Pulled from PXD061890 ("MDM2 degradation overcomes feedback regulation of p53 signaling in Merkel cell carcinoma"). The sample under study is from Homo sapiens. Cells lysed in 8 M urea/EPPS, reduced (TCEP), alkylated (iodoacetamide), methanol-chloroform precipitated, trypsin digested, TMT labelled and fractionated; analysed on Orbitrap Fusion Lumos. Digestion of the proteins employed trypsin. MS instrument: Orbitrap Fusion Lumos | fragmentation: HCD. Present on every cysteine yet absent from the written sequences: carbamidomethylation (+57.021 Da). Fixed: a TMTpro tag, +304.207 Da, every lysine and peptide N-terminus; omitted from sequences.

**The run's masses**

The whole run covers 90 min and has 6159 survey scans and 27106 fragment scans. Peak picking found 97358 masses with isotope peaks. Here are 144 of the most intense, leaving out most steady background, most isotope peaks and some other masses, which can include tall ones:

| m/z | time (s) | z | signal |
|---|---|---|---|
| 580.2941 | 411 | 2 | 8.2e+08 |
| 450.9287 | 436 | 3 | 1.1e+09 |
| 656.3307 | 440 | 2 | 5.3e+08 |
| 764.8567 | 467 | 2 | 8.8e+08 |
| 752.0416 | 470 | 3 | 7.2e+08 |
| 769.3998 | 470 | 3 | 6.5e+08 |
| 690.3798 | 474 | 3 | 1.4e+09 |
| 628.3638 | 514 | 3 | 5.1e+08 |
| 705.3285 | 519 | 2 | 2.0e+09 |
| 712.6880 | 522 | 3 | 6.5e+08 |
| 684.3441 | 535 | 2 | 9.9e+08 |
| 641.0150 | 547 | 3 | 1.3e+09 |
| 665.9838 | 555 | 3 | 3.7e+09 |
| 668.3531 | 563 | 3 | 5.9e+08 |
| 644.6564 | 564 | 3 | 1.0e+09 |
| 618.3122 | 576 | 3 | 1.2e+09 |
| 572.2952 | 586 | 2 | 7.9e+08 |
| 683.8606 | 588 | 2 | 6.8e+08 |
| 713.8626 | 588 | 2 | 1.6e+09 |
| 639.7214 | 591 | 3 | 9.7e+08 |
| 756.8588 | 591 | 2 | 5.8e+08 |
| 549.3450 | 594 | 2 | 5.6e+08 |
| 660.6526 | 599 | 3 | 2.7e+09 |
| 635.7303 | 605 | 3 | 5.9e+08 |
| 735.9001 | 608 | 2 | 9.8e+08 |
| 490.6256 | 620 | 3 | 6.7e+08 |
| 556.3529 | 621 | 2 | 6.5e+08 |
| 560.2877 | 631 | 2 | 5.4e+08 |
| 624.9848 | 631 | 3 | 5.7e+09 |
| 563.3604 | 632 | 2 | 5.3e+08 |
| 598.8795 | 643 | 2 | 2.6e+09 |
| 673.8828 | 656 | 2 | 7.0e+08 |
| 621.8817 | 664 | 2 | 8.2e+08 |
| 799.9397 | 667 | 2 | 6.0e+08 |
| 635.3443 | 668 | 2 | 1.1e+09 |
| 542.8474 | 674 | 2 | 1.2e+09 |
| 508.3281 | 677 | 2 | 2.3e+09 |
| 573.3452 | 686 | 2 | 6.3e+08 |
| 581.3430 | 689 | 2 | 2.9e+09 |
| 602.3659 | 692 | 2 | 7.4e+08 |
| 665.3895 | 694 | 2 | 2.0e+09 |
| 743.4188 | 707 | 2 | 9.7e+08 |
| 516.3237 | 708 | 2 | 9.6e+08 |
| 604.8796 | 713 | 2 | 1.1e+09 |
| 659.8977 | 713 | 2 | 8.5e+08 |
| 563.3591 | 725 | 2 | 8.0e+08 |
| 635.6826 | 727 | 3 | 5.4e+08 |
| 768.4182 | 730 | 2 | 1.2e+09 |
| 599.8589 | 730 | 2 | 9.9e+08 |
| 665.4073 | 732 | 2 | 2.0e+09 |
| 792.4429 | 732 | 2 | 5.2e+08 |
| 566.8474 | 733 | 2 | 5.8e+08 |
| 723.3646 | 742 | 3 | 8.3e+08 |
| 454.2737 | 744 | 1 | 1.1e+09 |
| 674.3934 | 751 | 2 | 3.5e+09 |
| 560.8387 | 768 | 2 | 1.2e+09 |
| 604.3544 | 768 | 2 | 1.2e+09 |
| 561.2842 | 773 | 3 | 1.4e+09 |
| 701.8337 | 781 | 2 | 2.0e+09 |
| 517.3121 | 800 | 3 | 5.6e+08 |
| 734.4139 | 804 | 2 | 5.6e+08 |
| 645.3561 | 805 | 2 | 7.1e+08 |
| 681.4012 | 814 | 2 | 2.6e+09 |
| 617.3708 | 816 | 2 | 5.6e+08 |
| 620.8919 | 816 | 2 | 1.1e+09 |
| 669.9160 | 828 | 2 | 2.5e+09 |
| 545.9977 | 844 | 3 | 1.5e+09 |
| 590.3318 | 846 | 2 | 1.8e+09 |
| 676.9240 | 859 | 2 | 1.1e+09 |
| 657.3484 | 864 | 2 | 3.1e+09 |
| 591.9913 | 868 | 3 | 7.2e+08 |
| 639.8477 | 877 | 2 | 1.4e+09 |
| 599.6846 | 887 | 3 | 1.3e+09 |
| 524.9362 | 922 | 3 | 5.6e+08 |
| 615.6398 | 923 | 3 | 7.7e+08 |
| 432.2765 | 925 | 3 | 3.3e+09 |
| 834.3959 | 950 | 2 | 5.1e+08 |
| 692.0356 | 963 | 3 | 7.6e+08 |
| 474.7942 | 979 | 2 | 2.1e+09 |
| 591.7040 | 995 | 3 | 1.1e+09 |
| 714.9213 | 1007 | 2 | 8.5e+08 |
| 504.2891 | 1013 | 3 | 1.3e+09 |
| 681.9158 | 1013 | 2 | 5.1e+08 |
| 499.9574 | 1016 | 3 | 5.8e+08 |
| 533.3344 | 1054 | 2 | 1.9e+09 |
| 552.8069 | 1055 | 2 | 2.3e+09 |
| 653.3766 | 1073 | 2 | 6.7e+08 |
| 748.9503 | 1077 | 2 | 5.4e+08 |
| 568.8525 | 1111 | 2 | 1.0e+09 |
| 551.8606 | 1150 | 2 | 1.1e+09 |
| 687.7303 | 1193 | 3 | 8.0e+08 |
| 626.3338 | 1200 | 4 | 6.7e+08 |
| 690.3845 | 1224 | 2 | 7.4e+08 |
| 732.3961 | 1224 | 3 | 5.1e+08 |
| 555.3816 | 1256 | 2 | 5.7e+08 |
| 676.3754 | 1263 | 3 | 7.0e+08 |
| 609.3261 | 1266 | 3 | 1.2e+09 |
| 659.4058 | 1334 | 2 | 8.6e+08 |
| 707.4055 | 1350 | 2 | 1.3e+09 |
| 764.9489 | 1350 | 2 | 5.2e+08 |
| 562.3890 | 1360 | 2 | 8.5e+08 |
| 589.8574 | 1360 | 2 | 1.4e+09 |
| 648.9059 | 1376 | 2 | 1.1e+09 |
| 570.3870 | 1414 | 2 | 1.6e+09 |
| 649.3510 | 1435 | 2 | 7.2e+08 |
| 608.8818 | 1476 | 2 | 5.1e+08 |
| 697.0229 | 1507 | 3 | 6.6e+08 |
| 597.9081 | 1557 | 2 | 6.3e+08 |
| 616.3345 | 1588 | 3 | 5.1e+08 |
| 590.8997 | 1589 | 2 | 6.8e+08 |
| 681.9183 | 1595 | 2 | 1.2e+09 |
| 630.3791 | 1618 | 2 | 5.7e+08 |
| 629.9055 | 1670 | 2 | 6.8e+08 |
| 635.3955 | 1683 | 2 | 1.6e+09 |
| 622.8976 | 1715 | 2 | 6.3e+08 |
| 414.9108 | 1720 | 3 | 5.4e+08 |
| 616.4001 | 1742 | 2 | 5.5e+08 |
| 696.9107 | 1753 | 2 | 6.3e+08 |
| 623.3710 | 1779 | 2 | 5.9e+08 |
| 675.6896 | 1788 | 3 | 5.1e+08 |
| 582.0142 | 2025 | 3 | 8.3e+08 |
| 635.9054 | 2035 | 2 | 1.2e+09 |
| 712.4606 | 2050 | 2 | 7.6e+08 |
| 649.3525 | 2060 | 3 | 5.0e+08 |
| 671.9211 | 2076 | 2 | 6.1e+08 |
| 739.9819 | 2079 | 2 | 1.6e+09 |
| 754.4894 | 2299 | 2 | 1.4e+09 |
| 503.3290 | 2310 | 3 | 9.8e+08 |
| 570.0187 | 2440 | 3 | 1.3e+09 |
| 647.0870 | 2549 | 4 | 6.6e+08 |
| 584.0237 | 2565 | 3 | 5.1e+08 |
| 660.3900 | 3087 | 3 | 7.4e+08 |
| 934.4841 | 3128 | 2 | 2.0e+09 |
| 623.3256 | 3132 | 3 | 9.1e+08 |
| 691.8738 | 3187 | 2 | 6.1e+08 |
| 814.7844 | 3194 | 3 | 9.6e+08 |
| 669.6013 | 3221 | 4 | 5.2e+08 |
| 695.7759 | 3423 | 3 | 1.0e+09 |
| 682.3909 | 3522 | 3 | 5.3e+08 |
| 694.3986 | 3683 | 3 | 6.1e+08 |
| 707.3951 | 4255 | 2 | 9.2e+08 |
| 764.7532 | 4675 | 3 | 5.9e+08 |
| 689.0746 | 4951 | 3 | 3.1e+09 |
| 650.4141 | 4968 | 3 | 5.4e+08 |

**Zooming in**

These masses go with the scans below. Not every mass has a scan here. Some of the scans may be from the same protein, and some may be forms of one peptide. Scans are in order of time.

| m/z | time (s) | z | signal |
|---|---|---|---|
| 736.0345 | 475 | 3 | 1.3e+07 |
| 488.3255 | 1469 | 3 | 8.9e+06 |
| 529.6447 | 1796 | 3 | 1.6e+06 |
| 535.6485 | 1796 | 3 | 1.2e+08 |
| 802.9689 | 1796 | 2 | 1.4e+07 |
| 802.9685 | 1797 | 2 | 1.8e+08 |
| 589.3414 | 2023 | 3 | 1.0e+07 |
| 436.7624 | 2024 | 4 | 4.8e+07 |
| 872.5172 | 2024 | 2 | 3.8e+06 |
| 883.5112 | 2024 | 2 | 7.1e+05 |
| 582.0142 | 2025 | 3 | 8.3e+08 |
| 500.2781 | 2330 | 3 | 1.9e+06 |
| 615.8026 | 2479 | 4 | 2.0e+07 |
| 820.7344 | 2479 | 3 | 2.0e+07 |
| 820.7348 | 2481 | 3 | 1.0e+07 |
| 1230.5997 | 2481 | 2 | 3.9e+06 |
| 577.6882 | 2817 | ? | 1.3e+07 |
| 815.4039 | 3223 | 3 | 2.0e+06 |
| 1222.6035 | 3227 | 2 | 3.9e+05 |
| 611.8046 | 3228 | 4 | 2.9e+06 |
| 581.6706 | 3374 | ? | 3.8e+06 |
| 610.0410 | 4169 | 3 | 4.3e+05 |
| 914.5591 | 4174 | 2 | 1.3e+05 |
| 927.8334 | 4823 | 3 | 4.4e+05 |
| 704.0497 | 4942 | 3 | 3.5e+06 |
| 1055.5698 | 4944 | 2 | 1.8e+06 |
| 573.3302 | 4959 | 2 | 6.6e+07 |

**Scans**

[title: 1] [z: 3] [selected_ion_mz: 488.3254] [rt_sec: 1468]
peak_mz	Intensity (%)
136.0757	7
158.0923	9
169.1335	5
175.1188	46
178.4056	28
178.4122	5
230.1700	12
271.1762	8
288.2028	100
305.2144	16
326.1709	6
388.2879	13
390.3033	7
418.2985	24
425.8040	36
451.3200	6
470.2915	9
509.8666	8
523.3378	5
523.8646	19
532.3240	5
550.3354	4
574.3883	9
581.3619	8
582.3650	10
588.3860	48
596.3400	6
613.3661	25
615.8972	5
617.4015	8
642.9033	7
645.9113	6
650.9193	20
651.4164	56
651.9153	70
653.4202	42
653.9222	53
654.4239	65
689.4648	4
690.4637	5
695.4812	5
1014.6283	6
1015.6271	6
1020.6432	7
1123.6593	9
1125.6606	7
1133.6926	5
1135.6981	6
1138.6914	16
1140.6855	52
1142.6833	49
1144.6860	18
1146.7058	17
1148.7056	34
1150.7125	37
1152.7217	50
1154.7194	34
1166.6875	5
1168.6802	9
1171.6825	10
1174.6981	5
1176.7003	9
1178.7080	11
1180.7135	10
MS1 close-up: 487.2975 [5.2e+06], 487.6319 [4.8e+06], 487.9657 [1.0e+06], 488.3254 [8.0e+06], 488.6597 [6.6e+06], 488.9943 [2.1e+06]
Rank 1: LKPVELR
Match confidence: 95%
Peak assignments: 158.0923 -> y1-NH3, 175.1188 -> y1, 271.1762 -> y2-NH3, 288.2028 -> y2, 305.2144 -> cleaved tag, 326.1709 -> int. PVE, 390.3033 -> a1, 418.2985 -> b1, 425.8040 -> b2++, 523.3378 -> y6++, 523.8646 -> b4++, 588.3860 -> b5++, 596.3400 -> y5-NH3, 613.3661 -> y5

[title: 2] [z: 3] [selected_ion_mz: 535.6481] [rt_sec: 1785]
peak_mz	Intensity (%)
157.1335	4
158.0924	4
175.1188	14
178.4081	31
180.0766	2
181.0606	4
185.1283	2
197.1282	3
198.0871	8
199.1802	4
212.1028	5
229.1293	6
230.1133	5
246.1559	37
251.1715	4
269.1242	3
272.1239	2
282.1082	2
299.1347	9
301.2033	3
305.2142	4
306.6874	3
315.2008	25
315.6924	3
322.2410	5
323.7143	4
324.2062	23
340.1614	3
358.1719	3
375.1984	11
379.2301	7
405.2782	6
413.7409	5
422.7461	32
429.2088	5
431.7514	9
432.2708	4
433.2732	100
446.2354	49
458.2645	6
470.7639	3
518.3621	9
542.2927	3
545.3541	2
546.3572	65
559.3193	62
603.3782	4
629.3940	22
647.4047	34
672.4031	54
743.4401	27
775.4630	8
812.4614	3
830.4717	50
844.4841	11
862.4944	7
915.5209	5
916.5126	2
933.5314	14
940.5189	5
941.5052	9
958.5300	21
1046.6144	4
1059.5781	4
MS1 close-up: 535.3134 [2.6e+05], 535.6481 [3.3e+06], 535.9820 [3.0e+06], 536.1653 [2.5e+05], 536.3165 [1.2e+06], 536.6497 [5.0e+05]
Rank 1: QITQSALLAEAR
Match confidence: 99%
Peak assignments: 157.1335 -> int. AL-CO, 158.0924 -> y1-NH3, 175.1188 -> y1, 185.1283 -> int. AL, 212.1028 -> int. TQ-H2O, 229.1293 -> y2-NH3, 230.1133 -> int. TQ, 246.1559 -> y2, 272.1239 -> int. AEA, 305.2142 -> cleaved tag, 358.1719 -> y3-NH3, 375.1984 -> y3, 405.2782 -> a1, 429.2088 -> y4-NH3, 433.2732 -> b1, 446.2354 -> y4, 470.7639 -> y9-H2O++, 518.3621 -> a2, 542.2927 -> y5-NH3, 546.3572 -> b2, 559.3193 -> y5, 629.3940 -> b3-H2O, 647.4047 -> b3, 672.4031 -> y6, 743.4401 -> y7, 775.4630 -> b4, 812.4614 -> y8-H2O, 830.4717 -> y8, 844.4841 -> b5-H2O, 862.4944 -> b5, 915.5209 -> b6-H2O, 916.5126 -> b6-NH3, 933.5314 -> b6, 940.5189 -> y9-H2O, 941.5052 -> y9-NH3, 958.5300 -> y9, 1046.6144 -> b7, 1059.5781 -> y10

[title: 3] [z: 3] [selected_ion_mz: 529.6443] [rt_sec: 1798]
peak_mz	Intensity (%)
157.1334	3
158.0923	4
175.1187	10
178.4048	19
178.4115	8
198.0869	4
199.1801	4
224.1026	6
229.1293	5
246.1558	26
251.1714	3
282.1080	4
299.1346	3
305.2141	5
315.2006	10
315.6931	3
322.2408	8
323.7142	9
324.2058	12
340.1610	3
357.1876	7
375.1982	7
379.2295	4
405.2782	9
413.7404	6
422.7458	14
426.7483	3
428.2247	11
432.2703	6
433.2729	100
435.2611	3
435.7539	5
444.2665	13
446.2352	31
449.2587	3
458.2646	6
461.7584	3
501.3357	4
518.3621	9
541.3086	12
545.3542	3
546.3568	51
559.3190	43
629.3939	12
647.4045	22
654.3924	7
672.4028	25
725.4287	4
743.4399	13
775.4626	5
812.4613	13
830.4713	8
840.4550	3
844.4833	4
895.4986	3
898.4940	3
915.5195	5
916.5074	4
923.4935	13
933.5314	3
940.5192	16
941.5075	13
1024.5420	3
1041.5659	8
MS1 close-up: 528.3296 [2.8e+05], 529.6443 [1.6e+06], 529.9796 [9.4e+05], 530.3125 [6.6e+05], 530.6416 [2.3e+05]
Compared with scan 2, the neutral mass is about 18.01 Da lighter. The peaks in common include scan 2's b4, y1, y2, y3, y4, y5, y6 and y7. Moved by the same mass: scan 2's b5 to 844.4833, b6 to 915.5195, y8 to 812.4613, y9 to 940.5192, y10 to 1041.5659.
Rank 1: QITQS(-h2o)ALLAEAR
Match confidence: 85%
Other possibilities: QIT(-h2o)QSALLAEAR, 5%
These differ only in where the modification sits.
Peak assignments for the leading candidate: 158.0923 -> y1-NH3, 175.1187 -> y1, 198.0869 -> int. QS(-h2o), 229.1293 -> y2-NH3, 246.1558 -> y2, 299.1346 -> int. TQS(-h2o), 305.2141 -> cleaved tag, 357.1876 -> y3-H2O, 375.1982 -> y3, 405.2782 -> a1, 428.2247 -> y4-H2O, 433.2729 -> b1, 446.2352 -> y4, 461.7584 -> y9-H2O++, 518.3621 -> a2, 541.3086 -> y5-H2O, 546.3568 -> b2, 559.3190 -> y5, 629.3939 -> b3-H2O, 647.4045 -> b3, 654.3924 -> y6-H2O, 672.4028 -> y6, 725.4287 -> y7-H2O, 743.4399 -> y7, 775.4626 -> b4, 812.4613 -> y8, 844.4833 -> b5, 898.4940 -> b6-NH3, 915.5195 -> b6, 923.4935 -> y9-NH3, 940.5192 -> y9, 1024.5420 -> y10-NH3, 1041.5659 -> y10

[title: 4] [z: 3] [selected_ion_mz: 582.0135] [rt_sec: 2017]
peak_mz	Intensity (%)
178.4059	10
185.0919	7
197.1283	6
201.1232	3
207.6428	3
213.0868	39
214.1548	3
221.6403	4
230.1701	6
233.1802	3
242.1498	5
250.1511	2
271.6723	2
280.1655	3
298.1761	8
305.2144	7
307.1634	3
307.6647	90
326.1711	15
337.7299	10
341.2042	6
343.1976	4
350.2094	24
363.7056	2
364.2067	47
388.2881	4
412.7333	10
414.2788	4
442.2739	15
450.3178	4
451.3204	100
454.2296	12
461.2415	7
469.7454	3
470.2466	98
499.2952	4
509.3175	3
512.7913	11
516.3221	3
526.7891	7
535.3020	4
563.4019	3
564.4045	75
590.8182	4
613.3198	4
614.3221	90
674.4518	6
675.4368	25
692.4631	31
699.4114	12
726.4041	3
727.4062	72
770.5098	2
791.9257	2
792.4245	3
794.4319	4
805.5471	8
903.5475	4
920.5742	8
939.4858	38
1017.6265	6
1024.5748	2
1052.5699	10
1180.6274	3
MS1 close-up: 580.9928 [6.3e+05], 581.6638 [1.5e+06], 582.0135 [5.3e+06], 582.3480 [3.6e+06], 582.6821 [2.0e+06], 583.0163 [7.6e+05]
Rank 1: HGDLPDIQIK
Match confidence: 99%
Peak assignments: 185.0919 -> int. PD-CO, 213.0868 -> int. PD, 214.1548 -> int. IQ-CO, 221.6403 -> b1++, 242.1498 -> int. IQ, 250.1511 -> b2++, 305.2144 -> cleaved tag, 307.6647 -> b3++, 326.1711 -> int. DLP, 364.2067 -> b4++, 412.7333 -> b5++, 414.2788 -> a1, 442.2739 -> b1, 451.3204 -> y1, 454.2296 -> int. PDIQ, 461.2415 -> b6-H2O++, 470.2466 -> b6++, 499.2952 -> b2, 509.3175 -> y6++, 526.7891 -> b7++, 564.4045 -> y2, 590.8182 -> b8++, 614.3221 -> b3, 674.4518 -> y3-H2O, 675.4368 -> y3-NH3, 692.4631 -> y3, 699.4114 -> a4, 727.4062 -> b4, 805.5471 -> y4, 903.5475 -> y5-NH3, 920.5742 -> y5, 939.4858 -> b6, 1017.6265 -> y6, 1024.5748 -> a7, 1052.5699 -> b7, 1180.6274 -> b8

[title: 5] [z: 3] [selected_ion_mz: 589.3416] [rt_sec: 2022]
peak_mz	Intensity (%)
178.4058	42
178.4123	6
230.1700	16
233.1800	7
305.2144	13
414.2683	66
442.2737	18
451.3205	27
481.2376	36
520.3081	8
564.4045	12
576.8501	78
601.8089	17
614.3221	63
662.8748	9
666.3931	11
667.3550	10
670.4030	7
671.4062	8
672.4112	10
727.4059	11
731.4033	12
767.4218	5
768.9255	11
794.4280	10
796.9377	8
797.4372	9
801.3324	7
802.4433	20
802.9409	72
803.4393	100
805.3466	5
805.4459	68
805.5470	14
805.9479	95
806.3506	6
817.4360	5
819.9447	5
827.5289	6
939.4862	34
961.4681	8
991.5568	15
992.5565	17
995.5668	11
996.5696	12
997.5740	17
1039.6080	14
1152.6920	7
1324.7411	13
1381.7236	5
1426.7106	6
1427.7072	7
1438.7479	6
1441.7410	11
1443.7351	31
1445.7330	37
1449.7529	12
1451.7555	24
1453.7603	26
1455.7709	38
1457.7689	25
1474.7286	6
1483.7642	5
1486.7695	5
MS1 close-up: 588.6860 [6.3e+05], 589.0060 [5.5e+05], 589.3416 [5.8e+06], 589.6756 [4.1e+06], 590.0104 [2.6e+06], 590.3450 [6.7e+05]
Compared with scan 4, the neutral mass is about 21.98 Da heavier. Shared peaks include scan 4's b1, b3, b4, y1, y2 and y4. Moved by the same mass, divided by the ion's charge: scan 4's b6 to 961.4681, b6++ to 481.2376, b8++ to 601.8089, y6 to 1039.6080, y6++ to 520.3081.
Rank 1: HGDLPDIQIK with a sodium ion in place of a proton (+21.982 Da); the site is not settled
Match confidence: 90%
Peak assignments: 305.2144 -> cleaved tag, 442.2737 -> b1, 451.3205 -> y1, 481.2376 -> b6++, 520.3081 -> y6++, 564.4045 -> y2, 576.8501 -> y7++, 601.8089 -> b8++, 614.3221 -> b3, 662.8748 -> y9++, 727.4059 -> b4, 805.5470 -> y4, 961.4681 -> b6, 1039.6080 -> y6, 1152.6920 -> y7, 1324.7411 -> y9

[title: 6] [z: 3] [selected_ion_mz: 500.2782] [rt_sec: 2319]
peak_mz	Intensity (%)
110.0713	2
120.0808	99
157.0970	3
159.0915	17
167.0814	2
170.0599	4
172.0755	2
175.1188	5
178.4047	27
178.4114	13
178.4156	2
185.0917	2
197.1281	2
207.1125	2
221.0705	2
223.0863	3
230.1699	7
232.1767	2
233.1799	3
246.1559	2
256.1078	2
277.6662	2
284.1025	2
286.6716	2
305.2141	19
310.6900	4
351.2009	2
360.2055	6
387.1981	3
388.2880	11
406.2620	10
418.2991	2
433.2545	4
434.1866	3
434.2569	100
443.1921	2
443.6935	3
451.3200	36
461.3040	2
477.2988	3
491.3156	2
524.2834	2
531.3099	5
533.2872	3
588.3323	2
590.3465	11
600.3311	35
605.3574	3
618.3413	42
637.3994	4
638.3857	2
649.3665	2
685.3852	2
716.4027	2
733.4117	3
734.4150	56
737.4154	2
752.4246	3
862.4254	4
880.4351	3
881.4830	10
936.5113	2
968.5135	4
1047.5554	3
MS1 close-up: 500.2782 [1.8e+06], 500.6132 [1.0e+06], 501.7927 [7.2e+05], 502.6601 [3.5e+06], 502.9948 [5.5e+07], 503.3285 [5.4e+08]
Rank 1: EPSFD(-h2o)WK
Match confidence: 90%
Peak assignments: 120.0808 -> immonium F, 157.0970 -> int. PS-CO, 159.0915 -> immonium W, 167.0814 -> int. PS-H2O, 185.0917 -> int. PS, 256.1078 -> int. D(-h2o)W-CO, 284.1025 -> int. D(-h2o)W, 305.2141 -> cleaved tag, 310.6900 -> y2-NH3++, 406.2620 -> a1, 434.2569 -> b1, 451.3200 -> y1, 524.2834 -> y6-H2O++, 531.3099 -> b2, 533.2872 -> y6++, 590.3465 -> a3, 600.3311 -> b3-H2O, 618.3413 -> b3, 637.3994 -> y2, 716.4027 -> y3-H2O, 734.4150 -> y3, 862.4254 -> b5, 881.4830 -> y4, 968.5135 -> y5, 1047.5554 -> y6-H2O

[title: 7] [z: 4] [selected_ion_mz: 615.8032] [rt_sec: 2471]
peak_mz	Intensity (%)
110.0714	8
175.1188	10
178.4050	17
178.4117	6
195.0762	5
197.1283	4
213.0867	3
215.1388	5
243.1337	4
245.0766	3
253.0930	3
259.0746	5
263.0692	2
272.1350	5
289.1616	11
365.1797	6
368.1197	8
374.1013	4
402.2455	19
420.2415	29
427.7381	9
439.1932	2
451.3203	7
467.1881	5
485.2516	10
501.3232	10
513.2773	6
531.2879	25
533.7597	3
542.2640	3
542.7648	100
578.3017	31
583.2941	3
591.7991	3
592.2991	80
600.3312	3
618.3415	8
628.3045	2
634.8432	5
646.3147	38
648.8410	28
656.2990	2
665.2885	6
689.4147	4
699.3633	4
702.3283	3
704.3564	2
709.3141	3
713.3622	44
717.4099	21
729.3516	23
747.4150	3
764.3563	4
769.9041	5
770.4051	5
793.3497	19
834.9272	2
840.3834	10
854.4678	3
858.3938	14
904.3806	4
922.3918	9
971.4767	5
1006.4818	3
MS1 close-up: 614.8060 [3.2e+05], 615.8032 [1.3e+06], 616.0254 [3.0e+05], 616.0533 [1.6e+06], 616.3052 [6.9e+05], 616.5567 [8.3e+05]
Rank 1: DPTVHDDVLELEM(ox)DELNR
Match confidence: 99%
Peak assignments: 110.0714 -> immonium H, 175.1188 -> y1, 215.1388 -> int. LE-CO, 243.1337 -> int. LE, 245.0766 -> int. DE, 253.0930 -> int. HD, 263.0692 -> int. M(ox)D, 272.1350 -> y2-NH3, 289.1616 -> y2, 368.1197 -> int. HDD, 402.2455 -> y3, 420.2415 -> b1, 427.7381 -> b5++, 467.1881 -> int. VHDD, 485.2516 -> b6++, 513.2773 -> y4-H2O, 531.2879 -> y4, 533.7597 -> b7-H2O++, 542.7648 -> b7++, 583.2941 -> b8-H2O++, 592.2991 -> b8++, 600.3312 -> b3-H2O, 618.3415 -> b3, 628.3045 -> y5-H2O, 646.3147 -> y5, 648.8410 -> b9++, 665.2885 -> int. PTVHDD, 689.4147 -> a4, 704.3564 -> b10-H2O++, 713.3622 -> b10++, 717.4099 -> b4, 729.3516 -> y6-CH4SO, 769.9041 -> b11++, 770.4051 -> b11++ M+1, 793.3497 -> y6, 854.4678 -> b5, 858.3938 -> y7-CH4SO, 904.3806 -> y7-H2O, 922.3918 -> y7, 971.4767 -> y8-CH4SO

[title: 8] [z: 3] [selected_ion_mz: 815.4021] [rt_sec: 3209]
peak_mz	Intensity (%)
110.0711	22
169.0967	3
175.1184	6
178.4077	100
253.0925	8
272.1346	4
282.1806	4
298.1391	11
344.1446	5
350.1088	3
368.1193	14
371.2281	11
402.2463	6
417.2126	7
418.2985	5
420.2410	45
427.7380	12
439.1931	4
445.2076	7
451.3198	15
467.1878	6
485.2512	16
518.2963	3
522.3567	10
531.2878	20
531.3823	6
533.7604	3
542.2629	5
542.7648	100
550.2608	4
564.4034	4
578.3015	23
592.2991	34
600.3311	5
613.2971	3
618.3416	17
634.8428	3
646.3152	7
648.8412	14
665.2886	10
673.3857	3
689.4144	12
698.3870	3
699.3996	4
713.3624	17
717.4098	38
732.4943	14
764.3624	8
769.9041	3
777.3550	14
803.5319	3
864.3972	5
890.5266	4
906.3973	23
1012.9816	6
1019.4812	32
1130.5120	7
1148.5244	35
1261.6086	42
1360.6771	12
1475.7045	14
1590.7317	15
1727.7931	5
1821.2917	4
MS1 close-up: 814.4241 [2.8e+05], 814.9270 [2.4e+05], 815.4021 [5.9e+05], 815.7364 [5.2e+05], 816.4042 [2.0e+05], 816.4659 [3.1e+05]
Compared with scan 7, the neutral mass is about 16.00 Da lighter. Recurring here: scan 7's b8++, b9++, b10++, b11++, y1, y3, y4 and y5. Shifted by that mass: that scan's y6 to 777.3550, y7 to 906.3973.
Rank 1: DPTVHDDVLELEMDELNR
Match confidence: 99%
Peak assignments: 110.0711 -> immonium H, 175.1184 -> y1, 253.0925 -> int. HD, 272.1346 -> y2-NH3, 368.1193 -> int. HDD, 402.2463 -> y3, 420.2410 -> b1, 427.7380 -> b5++, 467.1878 -> int. VHDD, 485.2512 -> b6++, 531.2878 -> y4, 533.7604 -> b7-H2O++, 542.7648 -> b7++, 550.2608 -> int. PTVHD, 592.2991 -> b8++, 600.3311 -> b3-H2O, 618.3416 -> b3, 646.3152 -> y5, 648.8412 -> b9++, 665.2886 -> int. PTVHDD, 689.4144 -> a4, 699.3996 -> b4-H2O, 713.3624 -> b10++, 717.4098 -> b4, 769.9041 -> b11++, 777.3550 -> y6, 864.3972 -> y14++, 906.3973 -> y7, 1012.9816 -> y17++, 1019.4812 -> y8, 1130.5120 -> y9-H2O, 1148.5244 -> y9, 1261.6086 -> y10, 1360.6771 -> y11, 1475.7045 -> y12, 1590.7317 -> y13, 1727.7931 -> y14

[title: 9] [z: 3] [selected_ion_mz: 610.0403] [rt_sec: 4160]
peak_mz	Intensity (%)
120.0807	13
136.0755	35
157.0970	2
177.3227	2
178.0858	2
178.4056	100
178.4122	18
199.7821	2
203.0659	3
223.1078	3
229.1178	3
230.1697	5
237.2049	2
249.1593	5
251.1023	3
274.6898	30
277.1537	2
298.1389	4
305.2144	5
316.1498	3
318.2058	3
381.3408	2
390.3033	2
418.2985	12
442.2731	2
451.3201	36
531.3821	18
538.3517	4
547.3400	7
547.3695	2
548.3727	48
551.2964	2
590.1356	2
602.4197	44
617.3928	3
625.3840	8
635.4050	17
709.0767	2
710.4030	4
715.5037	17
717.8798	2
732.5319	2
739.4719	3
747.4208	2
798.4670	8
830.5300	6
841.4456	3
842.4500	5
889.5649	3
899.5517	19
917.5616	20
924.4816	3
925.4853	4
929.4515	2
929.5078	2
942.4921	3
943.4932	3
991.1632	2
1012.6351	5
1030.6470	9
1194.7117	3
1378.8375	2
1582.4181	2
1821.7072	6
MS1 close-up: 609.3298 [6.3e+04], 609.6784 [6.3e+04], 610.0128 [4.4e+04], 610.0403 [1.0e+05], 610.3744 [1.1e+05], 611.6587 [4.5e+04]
Rank 1: LLALN(deam)SLYSPK
Match confidence: 99%
Peak assignments: 136.0755 -> immonium Y, 203.0659 -> int. N(deam)S, 223.1078 -> int. YS-CO, 229.1178 -> int. LN(deam), 249.1593 -> int. LY-CO, 251.1023 -> int. YS, 274.6898 -> y2++, 277.1537 -> int. LY, 298.1389 -> int. LN(deam)S-H2O, 305.2144 -> cleaved tag, 316.1498 -> int. LN(deam)S, 318.2058 -> y3++, 390.3033 -> a1, 418.2985 -> b1, 451.3201 -> y1, 531.3821 -> b2, 548.3727 -> y2, 602.4197 -> b3, 617.3928 -> y3-H2O, 635.4050 -> y3, 715.5037 -> b4, 798.4670 -> y4, 830.5300 -> b5, 889.5649 -> a6, 899.5517 -> b6-H2O, 917.5616 -> b6, 1012.6351 -> b7-H2O, 1030.6470 -> b7

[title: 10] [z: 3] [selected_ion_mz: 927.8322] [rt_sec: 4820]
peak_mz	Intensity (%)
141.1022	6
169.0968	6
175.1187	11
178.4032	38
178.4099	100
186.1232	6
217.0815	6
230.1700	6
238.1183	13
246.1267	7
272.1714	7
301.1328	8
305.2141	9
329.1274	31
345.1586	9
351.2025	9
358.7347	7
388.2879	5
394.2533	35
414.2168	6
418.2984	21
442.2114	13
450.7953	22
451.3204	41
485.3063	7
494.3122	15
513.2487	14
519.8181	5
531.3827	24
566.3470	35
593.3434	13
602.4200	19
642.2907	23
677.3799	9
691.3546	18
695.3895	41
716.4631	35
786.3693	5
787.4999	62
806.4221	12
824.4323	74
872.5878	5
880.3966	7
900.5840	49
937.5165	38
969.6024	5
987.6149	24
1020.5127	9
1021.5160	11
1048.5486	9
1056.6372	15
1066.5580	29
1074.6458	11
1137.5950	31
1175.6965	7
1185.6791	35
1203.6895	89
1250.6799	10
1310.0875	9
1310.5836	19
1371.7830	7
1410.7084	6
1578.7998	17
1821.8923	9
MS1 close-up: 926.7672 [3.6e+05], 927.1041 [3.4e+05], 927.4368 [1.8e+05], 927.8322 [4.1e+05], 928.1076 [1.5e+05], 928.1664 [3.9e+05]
Rank 1: IIANALSSEPACLAEIEEDK
Match confidence: 99%
Peak assignments: 141.1022 -> int. PA-CO, 169.0968 -> int. PA, 217.0815 -> int. SE, 305.2141 -> cleaved tag, 329.1274 -> int. PAC, 345.1586 -> int. ACL, 418.2984 -> b1, 442.2114 -> int. PACL, 451.3204 -> y1, 513.2487 -> int. PACLA, 531.3827 -> b2, 566.3470 -> y2, 602.4200 -> b3, 642.2907 -> int. PACLAE, 677.3799 -> y3-H2O, 695.3895 -> y3, 716.4631 -> b4, 787.4999 -> b5, 806.4221 -> y4-H2O, 824.4323 -> y4, 872.5878 -> a6, 900.5840 -> b6, 937.5165 -> y5, 969.6024 -> b7-H2O, 987.6149 -> b7, 1048.5486 -> y6-H2O, 1056.6372 -> b8-H2O, 1066.5580 -> y6, 1074.6458 -> b8, 1137.5950 -> y7, 1175.6965 -> a9, 1185.6791 -> b9-H2O, 1203.6895 -> b9, 1250.6799 -> y8, 1371.7830 -> b11, 1410.7084 -> y9, 1578.7998 -> y11

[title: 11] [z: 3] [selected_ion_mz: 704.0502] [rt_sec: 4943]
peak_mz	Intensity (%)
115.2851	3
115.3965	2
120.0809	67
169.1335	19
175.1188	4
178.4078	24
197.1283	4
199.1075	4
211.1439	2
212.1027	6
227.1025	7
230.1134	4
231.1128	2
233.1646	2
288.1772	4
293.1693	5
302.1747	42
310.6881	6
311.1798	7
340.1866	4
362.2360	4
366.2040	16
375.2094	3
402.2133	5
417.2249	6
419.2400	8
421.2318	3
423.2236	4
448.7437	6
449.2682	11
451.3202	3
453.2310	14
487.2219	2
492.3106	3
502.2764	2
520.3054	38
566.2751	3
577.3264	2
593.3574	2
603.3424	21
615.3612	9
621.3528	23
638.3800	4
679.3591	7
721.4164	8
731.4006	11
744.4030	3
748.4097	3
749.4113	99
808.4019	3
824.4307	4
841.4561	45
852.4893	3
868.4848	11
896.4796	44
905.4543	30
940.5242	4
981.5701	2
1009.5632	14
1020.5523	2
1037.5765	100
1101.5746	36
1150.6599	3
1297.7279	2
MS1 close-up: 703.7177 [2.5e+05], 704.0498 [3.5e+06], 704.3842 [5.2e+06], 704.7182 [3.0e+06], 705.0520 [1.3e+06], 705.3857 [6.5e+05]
Rank 1: GSATQFLPVPELM(ox)PFR
Match confidence: 99%
Peak assignments: 120.0809 -> immonium F, 169.1335 -> int. PV-CO, 175.1188 -> y1, 197.1283 -> int. PV, 199.1075 -> int. PE-CO, 211.1439 -> int. LP, 212.1027 -> int. TQ-H2O, 227.1025 -> int. PE, 230.1134 -> int. TQ, 340.1866 -> y5++, 362.2360 -> b1, 402.2133 -> y3-NH3, 419.2400 -> y3, 421.2318 -> y7-CH4SO++, 423.2236 -> int. PVPE, 449.2682 -> b2, 453.2310 -> y7++, 487.2219 -> int. PELM(ox), 492.3106 -> a3, 502.2764 -> y4-CH4SO, 520.3054 -> b3, 566.2751 -> y4, 593.3574 -> a4, 603.3424 -> b4-H2O, 615.3612 -> y5-CH4SO, 621.3528 -> b4, 679.3591 -> y5, 721.4164 -> a5, 731.4006 -> b5-H2O, 744.4030 -> y6-CH4SO, 749.4113 -> b5, 808.4019 -> y6, 841.4561 -> y7-CH4SO, 868.4848 -> a6, 896.4796 -> b6, 905.4543 -> y7, 940.5242 -> y8-CH4SO, 981.5701 -> a7, 1009.5632 -> b7, 1037.5765 -> y9-CH4SO, 1101.5746 -> y9, 1150.6599 -> y10-CH4SO, 1297.7279 -> y11-CH4SO

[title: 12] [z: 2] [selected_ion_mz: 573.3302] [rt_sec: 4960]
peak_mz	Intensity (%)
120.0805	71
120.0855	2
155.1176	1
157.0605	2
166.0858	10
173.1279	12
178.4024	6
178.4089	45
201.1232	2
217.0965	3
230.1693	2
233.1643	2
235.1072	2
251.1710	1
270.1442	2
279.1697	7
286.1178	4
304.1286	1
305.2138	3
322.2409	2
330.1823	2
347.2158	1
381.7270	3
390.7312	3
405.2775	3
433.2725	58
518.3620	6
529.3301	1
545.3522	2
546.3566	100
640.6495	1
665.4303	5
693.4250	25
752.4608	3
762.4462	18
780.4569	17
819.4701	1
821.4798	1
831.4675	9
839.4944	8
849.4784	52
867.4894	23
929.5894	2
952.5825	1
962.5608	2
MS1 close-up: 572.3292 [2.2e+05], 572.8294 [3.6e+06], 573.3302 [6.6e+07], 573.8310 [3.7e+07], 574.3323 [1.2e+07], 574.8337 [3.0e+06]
Rank 1: QLFSSLF
Match confidence: 99%
Peak assignments: 120.0805 -> immonium F, 166.0858 -> y1, 173.1279 -> int. SL-CO, 201.1232 -> int. SL, 217.0965 -> int. FS-H2O, 235.1072 -> int. FS, 279.1697 -> y2, 305.2138 -> cleaved tag, 405.2775 -> a1, 433.2725 -> b1, 518.3620 -> a2, 529.3301 -> b2-NH3, 546.3566 -> b2, 665.4303 -> a3, 693.4250 -> b3, 752.4608 -> a4, 762.4462 -> b4-H2O, 780.4569 -> b4, 839.4944 -> a5, 849.4784 -> b5-H2O, 867.4894 -> b5, 962.5608 -> b6-H2O

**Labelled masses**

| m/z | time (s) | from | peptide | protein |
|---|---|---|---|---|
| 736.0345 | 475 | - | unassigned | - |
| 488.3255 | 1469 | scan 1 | LKPVELR | PRKDC (or a close relative) |
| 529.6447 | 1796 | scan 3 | QITQS(-h2o)ALLAEAR (site uncertain) | PRKDC |
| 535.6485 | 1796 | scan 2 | QITQSALLAEAR | PRKDC |
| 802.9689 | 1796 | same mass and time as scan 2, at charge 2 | QITQSALLAEAR | PRKDC |
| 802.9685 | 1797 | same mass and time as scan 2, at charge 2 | QITQSALLAEAR | PRKDC |
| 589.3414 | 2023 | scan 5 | HGDLPDIQIK plus a sodium ion in place of a proton (+21.982 Da), site not determined | PRKDC |
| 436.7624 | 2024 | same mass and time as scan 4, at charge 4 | HGDLPDIQIK | PRKDC |
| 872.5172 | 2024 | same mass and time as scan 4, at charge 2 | HGDLPDIQIK | PRKDC |
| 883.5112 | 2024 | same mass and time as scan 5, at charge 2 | HGDLPDIQIK, carrying a sodium ion in place of a proton (+21.982 Da) at an undetermined site | PRKDC |
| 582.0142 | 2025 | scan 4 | HGDLPDIQIK | PRKDC |
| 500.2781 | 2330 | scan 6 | EPSFD(-h2o)WK | PRKDC |
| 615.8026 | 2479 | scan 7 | DPTVHDDVLELEM(ox)DELNR | PRKDC |
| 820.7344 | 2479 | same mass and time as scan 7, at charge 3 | DPTVHDDVLELEM(ox)DELNR | PRKDC |
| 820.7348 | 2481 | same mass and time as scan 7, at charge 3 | DPTVHDDVLELEM(ox)DELNR | PRKDC |
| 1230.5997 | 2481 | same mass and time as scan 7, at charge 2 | DPTVHDDVLELEM(ox)DELNR | PRKDC |
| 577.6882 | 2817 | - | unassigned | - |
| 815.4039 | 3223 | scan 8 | DPTVHDDVLELEMDELNR | PRKDC |
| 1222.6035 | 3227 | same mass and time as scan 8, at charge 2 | DPTVHDDVLELEMDELNR | PRKDC |
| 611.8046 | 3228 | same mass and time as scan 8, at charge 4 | DPTVHDDVLELEMDELNR | PRKDC |
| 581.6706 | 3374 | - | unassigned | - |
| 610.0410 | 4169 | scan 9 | LLALN(deam)SLYSPK | PRKDC |
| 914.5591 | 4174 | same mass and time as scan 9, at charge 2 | LLALN(deam)SLYSPK | PRKDC |
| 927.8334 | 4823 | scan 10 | IIANALSSEPACLAEIEEDK | PRKDC |
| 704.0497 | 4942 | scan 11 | GSATQFLPVPELM(ox)PFR | PRKDC |
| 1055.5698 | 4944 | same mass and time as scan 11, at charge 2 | GSATQFLPVPELM(ox)PFR | PRKDC |
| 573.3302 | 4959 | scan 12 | QLFSSLF | PRKDC |

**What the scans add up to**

- Scans 1, 2, 3, 4, 5, 6, 7, 8, 9, 10, 11 and 12: 9 peptides of DNA-dependent protein kinase catalytic subunit (PRKDC, P78527). These scans cover residues 2073-2090, 2446-2452, 2539-2549, 2777-2786, 2807-2813, 2951-2962, 3336-3355, 3947-3962 and 4008-4014 of its 4128 residues. 1 of the peptides could also come from a close relative.